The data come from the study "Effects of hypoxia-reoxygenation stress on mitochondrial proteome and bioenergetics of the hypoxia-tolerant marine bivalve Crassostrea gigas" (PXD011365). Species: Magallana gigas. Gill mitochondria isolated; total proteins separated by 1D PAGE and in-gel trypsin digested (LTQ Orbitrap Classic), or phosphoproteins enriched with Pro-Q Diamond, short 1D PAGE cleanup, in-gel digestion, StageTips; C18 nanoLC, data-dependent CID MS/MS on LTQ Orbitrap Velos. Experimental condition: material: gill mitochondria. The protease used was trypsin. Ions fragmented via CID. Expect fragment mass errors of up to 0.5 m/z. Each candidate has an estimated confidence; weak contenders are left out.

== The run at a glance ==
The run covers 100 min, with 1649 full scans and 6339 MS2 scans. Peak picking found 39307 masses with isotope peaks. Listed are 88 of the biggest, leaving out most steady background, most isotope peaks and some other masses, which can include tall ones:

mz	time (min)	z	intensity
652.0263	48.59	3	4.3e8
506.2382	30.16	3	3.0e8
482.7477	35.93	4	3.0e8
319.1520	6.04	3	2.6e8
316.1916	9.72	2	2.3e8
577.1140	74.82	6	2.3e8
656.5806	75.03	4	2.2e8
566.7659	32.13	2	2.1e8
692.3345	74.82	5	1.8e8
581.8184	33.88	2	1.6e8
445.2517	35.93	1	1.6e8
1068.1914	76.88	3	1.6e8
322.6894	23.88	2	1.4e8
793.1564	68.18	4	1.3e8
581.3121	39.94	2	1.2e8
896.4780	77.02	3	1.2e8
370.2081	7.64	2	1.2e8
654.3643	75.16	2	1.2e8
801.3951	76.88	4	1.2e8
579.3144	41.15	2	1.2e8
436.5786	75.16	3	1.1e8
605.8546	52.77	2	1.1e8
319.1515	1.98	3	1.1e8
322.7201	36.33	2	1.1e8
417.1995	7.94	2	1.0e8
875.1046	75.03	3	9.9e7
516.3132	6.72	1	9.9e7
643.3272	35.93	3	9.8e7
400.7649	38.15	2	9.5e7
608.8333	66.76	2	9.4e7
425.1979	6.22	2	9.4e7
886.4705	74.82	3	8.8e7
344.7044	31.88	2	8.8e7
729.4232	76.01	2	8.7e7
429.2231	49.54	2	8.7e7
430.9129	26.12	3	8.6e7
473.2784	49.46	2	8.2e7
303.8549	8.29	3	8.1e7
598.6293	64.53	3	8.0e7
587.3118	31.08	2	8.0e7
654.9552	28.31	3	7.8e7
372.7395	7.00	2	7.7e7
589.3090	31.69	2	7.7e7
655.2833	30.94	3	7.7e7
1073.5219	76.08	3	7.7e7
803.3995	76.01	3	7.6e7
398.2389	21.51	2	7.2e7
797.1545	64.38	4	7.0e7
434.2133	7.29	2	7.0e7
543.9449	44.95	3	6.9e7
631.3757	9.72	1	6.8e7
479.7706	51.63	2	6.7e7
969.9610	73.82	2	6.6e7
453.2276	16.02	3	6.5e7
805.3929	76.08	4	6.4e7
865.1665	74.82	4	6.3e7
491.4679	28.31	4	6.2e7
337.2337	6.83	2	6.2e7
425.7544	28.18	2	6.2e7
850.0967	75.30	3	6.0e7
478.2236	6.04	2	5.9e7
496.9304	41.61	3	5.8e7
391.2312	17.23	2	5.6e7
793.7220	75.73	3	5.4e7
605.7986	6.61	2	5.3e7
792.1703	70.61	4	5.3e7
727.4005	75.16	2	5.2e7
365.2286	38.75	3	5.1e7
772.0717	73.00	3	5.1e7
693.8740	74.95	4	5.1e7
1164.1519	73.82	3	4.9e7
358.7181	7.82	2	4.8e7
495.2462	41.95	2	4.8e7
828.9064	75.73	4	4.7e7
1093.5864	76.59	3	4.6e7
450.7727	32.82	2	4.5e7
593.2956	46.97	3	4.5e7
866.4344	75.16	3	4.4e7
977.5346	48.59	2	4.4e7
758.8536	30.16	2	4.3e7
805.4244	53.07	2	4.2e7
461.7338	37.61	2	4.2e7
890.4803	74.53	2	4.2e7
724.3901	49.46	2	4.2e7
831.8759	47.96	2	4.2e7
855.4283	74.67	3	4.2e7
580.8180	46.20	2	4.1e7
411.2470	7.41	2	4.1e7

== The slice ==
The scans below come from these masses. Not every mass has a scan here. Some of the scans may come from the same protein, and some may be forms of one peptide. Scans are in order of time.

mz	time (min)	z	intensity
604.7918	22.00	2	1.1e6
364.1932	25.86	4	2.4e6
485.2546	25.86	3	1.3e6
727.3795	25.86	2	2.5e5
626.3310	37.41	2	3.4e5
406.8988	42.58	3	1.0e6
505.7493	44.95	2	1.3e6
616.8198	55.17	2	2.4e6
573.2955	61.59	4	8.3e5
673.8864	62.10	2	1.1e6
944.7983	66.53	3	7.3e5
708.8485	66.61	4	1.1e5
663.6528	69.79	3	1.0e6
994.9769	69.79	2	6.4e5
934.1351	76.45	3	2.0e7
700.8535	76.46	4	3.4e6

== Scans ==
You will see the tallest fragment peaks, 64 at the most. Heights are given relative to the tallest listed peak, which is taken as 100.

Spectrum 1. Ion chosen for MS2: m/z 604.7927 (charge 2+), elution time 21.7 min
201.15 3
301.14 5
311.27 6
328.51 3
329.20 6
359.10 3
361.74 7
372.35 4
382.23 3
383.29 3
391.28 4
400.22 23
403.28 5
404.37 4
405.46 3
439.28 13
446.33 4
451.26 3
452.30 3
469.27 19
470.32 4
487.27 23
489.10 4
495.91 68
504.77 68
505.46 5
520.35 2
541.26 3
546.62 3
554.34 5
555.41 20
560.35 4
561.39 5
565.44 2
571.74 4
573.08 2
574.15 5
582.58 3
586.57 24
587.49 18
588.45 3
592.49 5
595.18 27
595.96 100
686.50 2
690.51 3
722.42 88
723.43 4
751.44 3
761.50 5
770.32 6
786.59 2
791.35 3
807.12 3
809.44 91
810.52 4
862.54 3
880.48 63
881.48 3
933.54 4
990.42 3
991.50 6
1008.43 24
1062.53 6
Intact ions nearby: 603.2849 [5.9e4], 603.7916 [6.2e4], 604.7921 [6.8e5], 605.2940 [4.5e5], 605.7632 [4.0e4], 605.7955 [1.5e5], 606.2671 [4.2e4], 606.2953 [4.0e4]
Proposed peptides:
  VTQASPADYEK (confident, 99%)
Fragment ions: b2 201.15, a3 301.14, b3-H2O 311.27, b3 329.20, y6++ 361.74, a4 372.35, b4-H2O 382.23, b4 400.22, y3 439.28, b5-H2O 469.27, b5 487.27, y9-H2O++ 495.91, y9++ 504.77, y4 554.34, y10++ 555.41, parent-H2O++ 595.96, y6 722.42, y6 13C 723.43, b8 770.32, y7-H2O 791.35, y7 809.44, y7 13C 810.52, y8 880.48, y8 13C 881.48, b9 933.54, y9-H2O 990.42, y9-NH3 991.50, y9 1008.43, b10 1062.53

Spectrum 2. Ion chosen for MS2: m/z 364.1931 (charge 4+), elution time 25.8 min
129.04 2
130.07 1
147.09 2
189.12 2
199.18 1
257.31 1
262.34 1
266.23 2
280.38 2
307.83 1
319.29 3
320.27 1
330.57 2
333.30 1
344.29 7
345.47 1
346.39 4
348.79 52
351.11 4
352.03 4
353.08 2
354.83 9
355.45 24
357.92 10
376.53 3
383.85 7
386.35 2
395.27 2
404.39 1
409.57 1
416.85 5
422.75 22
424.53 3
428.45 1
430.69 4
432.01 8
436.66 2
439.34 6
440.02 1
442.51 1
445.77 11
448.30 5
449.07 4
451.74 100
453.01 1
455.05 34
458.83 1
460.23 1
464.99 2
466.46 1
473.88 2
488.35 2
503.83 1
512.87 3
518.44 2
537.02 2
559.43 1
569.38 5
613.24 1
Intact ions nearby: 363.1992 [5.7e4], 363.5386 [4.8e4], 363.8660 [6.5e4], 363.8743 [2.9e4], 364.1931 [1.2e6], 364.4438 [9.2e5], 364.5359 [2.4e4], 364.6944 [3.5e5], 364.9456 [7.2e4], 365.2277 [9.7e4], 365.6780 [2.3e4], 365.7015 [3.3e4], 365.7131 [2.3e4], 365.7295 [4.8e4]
Proposed peptides:
  TSKLEETFNKEK (confident, 99%)
Fragment ions: y6++ 383.85, y10+++ 422.75, y11-H2O+++ 445.77, y7++ 448.30, y11+++ 451.74, y8++ 512.87, y9++ 569.38

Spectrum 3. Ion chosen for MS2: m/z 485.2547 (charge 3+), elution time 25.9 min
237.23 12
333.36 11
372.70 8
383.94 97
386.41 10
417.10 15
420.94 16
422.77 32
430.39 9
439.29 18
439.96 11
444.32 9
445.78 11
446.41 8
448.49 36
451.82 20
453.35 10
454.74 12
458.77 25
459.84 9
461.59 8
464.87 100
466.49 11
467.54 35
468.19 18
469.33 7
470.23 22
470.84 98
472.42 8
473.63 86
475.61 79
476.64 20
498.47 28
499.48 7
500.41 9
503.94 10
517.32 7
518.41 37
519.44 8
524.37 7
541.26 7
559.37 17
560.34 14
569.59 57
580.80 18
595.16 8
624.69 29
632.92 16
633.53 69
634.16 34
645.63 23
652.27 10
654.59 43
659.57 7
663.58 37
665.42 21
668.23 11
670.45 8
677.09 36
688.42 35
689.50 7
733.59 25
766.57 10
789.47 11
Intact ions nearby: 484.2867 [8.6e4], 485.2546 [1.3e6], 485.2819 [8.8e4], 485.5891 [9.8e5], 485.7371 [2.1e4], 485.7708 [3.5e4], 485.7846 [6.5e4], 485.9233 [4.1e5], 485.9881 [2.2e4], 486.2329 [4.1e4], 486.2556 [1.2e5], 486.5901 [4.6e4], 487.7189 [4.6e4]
Same neutral mass as scan 2, in a different charge state and at about the same time. The peaks in common include scan 2's y6++, y7++, y9++ and y10+++.
Proposed peptides:
  TSKLEETFNKEK (confident, 99%)
Fragment ions: y6++ 383.94, y10+++ 422.77, b4 430.39, y7++ 448.49, y4 518.41, y4 13C 519.44, b5-H2O 541.26, b5 559.37, y9++ 569.59, y10++ 633.53, b11++ 654.59, y5 665.42, y11++ 677.09, b6 688.42, b6 13C 689.50, y6 766.57, b7 789.47

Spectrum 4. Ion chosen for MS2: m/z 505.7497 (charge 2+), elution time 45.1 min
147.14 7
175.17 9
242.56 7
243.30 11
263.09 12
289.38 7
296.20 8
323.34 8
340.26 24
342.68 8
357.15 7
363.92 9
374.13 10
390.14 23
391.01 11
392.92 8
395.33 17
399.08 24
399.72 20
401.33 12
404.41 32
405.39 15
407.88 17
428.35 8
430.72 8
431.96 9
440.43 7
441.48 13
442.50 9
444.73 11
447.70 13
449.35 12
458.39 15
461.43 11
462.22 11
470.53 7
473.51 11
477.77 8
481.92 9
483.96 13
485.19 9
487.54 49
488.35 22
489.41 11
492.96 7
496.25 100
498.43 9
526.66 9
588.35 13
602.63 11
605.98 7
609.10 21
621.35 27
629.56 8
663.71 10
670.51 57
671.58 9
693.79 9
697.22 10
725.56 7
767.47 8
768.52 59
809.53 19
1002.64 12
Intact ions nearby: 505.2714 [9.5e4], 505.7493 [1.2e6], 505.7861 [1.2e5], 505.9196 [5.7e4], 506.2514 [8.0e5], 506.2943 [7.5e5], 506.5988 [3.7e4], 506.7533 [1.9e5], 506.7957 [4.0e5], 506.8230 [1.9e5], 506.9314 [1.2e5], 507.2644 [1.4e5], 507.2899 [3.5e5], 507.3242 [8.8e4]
Proposed peptides: none found

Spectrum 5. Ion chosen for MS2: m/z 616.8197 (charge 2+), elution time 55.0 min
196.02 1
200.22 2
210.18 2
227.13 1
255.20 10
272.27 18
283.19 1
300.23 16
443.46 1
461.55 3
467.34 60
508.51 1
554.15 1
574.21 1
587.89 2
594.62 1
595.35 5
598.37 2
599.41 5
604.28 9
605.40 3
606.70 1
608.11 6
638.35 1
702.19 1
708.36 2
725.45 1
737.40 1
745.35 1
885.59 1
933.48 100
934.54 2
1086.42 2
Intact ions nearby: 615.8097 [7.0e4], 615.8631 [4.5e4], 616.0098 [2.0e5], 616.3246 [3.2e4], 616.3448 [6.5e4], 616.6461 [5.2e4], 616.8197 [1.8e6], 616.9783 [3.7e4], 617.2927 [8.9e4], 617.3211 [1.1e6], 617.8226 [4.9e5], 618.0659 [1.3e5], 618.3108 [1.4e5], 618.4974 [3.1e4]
Proposed peptides:
  WIPQLSTMEK (confident, 99%)
Fragment ions: a2 272.27, b2 300.23, y8++ 467.34, y5 595.35, parent-H2O++ 608.11, b5 638.35, b6 725.45, y8 933.48, y8 13C 934.54

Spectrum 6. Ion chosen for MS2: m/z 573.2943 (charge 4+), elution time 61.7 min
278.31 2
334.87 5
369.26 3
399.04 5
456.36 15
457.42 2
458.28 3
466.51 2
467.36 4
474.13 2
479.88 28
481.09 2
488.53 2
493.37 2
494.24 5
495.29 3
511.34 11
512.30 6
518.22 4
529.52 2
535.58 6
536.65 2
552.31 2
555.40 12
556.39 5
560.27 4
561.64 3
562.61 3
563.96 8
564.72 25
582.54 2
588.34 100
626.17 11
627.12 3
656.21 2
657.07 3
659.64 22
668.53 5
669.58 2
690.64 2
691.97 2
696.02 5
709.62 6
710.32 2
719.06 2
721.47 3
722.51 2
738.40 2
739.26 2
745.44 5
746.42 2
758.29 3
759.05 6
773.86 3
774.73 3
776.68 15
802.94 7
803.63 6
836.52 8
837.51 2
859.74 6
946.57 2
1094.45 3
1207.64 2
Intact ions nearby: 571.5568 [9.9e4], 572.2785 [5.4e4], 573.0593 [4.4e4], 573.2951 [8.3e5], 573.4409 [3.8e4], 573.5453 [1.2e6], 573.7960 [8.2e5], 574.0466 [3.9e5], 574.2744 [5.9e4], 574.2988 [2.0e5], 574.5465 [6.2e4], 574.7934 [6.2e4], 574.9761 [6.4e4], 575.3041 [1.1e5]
Proposed peptides:
  QWTLPIDGKYQYELVSHGR (confident, 99%)
Fragment ions: y3 369.26, y4 456.36, y4 13C 457.42, y12+++ 479.88, b4-H2O or b9-H2O++ 511.34, y5 555.40, y5 13C 556.39, y15+++ 588.34, y17+++ 659.64, y6 668.53, y6 13C 669.58, y13++ 776.68, b7-H2O 836.52

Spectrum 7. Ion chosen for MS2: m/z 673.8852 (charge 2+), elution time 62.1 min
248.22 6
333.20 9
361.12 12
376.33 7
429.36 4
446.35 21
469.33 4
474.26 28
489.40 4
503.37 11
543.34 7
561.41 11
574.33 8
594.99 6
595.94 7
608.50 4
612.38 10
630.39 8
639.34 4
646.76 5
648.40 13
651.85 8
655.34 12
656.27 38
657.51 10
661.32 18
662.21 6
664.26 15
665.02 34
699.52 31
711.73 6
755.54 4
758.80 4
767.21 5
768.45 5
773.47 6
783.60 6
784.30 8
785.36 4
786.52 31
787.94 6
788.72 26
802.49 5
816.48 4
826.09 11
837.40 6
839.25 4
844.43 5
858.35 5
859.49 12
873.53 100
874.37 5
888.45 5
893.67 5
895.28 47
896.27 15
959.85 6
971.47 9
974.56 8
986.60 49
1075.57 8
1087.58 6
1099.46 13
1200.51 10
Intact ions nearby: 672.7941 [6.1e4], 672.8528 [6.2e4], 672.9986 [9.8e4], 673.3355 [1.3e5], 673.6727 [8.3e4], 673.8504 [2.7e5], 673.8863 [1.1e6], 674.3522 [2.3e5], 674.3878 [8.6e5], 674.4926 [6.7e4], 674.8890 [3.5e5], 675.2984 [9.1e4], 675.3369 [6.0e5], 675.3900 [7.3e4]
Proposed peptides:
  GVGFISSPLLQTK (confident, 99%)
Fragment ions: y2 248.22, a4 333.20, b4 361.12, y3 376.33, a5 446.35, b5 474.26, y4 489.40, b6-H2O 543.34, b6 561.41, y11++ 595.94, b7-H2O 630.39, b7 648.40, parent-H2O++ 665.02, y6 699.52, y7-H2O 768.45, y7 786.52, b9 858.35, y8 873.53, y8 13C 874.37, b10 971.47, y9 986.60, b11 1099.46, b12 1200.51

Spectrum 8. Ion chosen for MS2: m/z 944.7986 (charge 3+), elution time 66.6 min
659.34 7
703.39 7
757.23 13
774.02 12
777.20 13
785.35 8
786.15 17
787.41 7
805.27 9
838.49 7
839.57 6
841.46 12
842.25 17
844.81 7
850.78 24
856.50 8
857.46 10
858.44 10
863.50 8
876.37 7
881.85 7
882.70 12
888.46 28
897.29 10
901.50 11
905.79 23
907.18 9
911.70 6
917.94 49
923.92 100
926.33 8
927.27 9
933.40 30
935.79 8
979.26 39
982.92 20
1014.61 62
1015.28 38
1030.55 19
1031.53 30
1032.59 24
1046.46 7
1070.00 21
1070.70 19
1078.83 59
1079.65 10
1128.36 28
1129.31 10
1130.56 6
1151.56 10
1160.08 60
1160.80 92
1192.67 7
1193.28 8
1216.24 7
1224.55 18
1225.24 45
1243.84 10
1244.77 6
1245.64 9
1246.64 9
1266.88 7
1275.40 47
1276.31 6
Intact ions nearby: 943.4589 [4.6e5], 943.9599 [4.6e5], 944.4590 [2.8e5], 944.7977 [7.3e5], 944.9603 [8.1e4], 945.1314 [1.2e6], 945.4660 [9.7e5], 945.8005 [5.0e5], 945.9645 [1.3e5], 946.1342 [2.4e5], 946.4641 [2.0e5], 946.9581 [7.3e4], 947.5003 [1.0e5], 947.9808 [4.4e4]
Proposed peptides:
  LGLTEYQAM(+15.99)QEM(+15.99)YNGIKEIIQAEK (confident, 99%)
Fragment ions: b6-H2O 659.34, y12++ 703.39, y19+++ 774.02, y13++ 777.20, b7 805.27, y14++ 841.46, b8 876.37, y15++ 905.79, y16++ 979.26, y17++ 1014.61, y18++ 1078.83, b10 1151.56, y19++ 1160.08, y20++ or y11-H2O 1224.55, b21++ 1243.84, y21++ 1275.40

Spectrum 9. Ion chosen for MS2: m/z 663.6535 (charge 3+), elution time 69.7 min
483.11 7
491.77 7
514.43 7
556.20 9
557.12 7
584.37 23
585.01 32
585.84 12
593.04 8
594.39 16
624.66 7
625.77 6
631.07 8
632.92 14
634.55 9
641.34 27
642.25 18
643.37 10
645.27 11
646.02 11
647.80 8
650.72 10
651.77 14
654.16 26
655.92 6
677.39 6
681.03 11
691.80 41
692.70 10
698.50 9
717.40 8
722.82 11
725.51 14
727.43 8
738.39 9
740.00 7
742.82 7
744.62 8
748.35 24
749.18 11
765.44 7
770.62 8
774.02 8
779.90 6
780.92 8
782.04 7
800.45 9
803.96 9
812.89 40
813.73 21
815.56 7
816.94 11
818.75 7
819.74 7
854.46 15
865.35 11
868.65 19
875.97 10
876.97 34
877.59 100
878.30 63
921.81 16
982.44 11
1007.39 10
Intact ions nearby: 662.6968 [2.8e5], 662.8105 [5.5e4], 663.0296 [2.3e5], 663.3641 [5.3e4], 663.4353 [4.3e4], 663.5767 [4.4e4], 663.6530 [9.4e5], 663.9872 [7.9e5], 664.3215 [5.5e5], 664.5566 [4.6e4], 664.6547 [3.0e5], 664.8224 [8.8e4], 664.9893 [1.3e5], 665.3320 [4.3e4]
Proposed peptides:
  LGLTEYQAMQEMYNGIK (probable, 90%)
Fragment ions: y8++ 491.77, b5 514.43, y10++ 593.04, y5 594.39, b11++ 632.92, b6 677.39, b12++ 698.50, y6 725.51, y12++ 738.39, b13++ 779.90, y7 854.46, b15++ 865.35, y8 982.44, b9 1007.39

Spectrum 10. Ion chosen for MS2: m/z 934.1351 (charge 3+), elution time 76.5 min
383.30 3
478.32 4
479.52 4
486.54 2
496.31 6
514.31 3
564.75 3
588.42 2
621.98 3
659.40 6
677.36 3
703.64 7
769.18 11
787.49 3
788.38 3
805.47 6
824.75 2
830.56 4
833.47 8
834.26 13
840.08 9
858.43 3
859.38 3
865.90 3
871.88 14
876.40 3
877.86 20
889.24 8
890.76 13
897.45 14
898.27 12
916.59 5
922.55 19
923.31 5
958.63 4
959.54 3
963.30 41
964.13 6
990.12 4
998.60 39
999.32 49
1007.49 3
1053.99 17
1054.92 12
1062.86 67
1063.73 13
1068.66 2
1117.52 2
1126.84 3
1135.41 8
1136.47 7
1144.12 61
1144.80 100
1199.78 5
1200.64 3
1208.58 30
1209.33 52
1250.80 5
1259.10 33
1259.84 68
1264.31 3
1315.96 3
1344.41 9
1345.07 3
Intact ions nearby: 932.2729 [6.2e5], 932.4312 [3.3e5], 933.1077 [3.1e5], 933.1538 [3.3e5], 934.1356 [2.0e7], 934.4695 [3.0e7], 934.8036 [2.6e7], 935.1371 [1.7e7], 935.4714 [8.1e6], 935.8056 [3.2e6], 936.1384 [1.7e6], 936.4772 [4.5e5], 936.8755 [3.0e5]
Compared with scan 8, this peptide measures about 31.99 Da lighter. Recurring here: that scan's b7, b8 and y12++. Moved by the same mass, divided by the ion's charge: scan 8's y16++ to 963.30, y17++ to 998.60, y18++ to 1062.86, y19++ to 1144.12, y21++ to 1259.10.
Proposed peptides:
  LGLTEYQAMQEMYNGIKEIIQAEK (confident, 99%)
Fragment ions: b5-H2O 496.31, b5 514.31, y5 588.42, y11++ 621.98, b6-H2O 659.40, b6 677.36, y12++ 703.64, y13++ 769.18, b7-H2O 787.49, b7-NH3 788.38, b7 805.47, y7 830.56, y14++ 833.47, y21+++ 840.08, b8-H2O 858.43, b8 876.40, y22+++ 877.86, y15++ 897.45, y8 958.63, y8 13C 959.54, y16++ 963.30, y17++ 998.60, b9 1007.49, y18-NH3++ or y18-H2O++ 1053.99, y18++ 1062.86, b10-H2O 1117.52, b10 1135.41, b10 13C 1136.47, y19++ 1144.12, y20++ 1208.58, y21++ 1259.10, y23++ 1344.41

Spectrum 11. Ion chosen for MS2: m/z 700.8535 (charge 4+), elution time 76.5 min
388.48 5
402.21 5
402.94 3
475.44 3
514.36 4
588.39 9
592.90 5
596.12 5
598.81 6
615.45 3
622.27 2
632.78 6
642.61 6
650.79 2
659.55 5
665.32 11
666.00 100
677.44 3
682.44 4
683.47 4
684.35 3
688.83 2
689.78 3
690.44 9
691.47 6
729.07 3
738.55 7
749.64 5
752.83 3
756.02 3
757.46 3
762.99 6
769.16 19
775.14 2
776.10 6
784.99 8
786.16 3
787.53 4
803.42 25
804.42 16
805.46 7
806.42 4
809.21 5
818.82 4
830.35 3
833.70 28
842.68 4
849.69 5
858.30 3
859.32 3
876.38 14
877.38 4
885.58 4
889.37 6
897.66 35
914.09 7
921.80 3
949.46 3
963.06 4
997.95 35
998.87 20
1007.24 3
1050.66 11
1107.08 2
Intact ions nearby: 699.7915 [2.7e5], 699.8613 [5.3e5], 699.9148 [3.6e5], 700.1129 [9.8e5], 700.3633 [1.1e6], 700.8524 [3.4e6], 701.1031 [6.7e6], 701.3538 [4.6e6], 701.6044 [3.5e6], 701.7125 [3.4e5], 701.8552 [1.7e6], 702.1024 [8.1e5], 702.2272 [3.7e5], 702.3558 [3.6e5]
Same neutral mass as scan 10, at another charge and at about the same time. Recurring here: scan 10's b5, b6, b8, y5, y13++, y14++, y15++ and y16++.
Proposed peptides:
  LGLTEYQAMQEMYNGIKEIIQAEK (confident, 99%)
Fragment ions: b5 514.36, y5 588.39, y17+++ 666.00, b6 677.44, y13++ 769.16, y14++ 833.70, b8 876.38, b8 13C 877.38, y15++ 897.66, y16++ 963.06, b18++ 1050.66

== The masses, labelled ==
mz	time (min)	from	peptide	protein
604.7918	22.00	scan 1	VTQASPADYEK	aldehyde dehydrogenase (NAD(+)) (K1RNB6)
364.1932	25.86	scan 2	TSKLEETFNKEK	CUB domain-containing protein (K1QZK9)
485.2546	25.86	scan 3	TSKLEETFNKEK	CUB domain-containing protein (K1QZK9)
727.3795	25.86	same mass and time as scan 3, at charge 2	TSKLEETFNKEK	CUB domain-containing protein (K1QZK9)
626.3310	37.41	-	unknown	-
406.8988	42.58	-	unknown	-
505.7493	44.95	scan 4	unknown	-
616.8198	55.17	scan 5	WIPQLSTMEK	Isobutyryl-CoA dehydrogenase, mitochondrial (K1QN07)
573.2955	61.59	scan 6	QWTLPIDGKYQYELVSHGR	CUB domain-containing protein (K1QZK9)
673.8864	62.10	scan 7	GVGFISSPLLQTK	Sulfatase N-terminal domain-containing protein (A0A8W8NE92)
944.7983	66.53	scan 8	LGLTEYQAM(+15.99)QEM(+15.99)YNGIKEIIQAEK	Arginine kinase (A0A8W8JJL1)
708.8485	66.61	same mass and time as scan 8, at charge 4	LGLTEYQAM(+15.99)QEM(+15.99)YNGIKEIIQAEK	Arginine kinase (A0A8W8JJL1)
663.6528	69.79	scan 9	LGLTEYQAMQEMYNGIK	Arginine kinase (A0A8W8JJL1)
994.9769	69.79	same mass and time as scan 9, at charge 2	LGLTEYQAMQEMYNGIK	Arginine kinase (A0A8W8JJL1)
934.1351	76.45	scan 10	LGLTEYQAMQEMYNGIKEIIQAEK	Arginine kinase (A0A8W8JJL1)
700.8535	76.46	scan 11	LGLTEYQAMQEMYNGIKEIIQAEK	Arginine kinase (A0A8W8JJL1)

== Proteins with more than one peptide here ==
- Scans 2, 3 and 6: 2 peptides of CUB domain-containing protein (CGI_10018548, K1QZK9, Magallana gigas). These scans cover residues 105-123 and 294-305 of its 370 residues.
- Scans 8, 9, 10 and 11: 2 peptides of Arginine kinase (A0A8W8JJL1, Magallana gigas). These scans cover residues 349-372 of its 375 residues.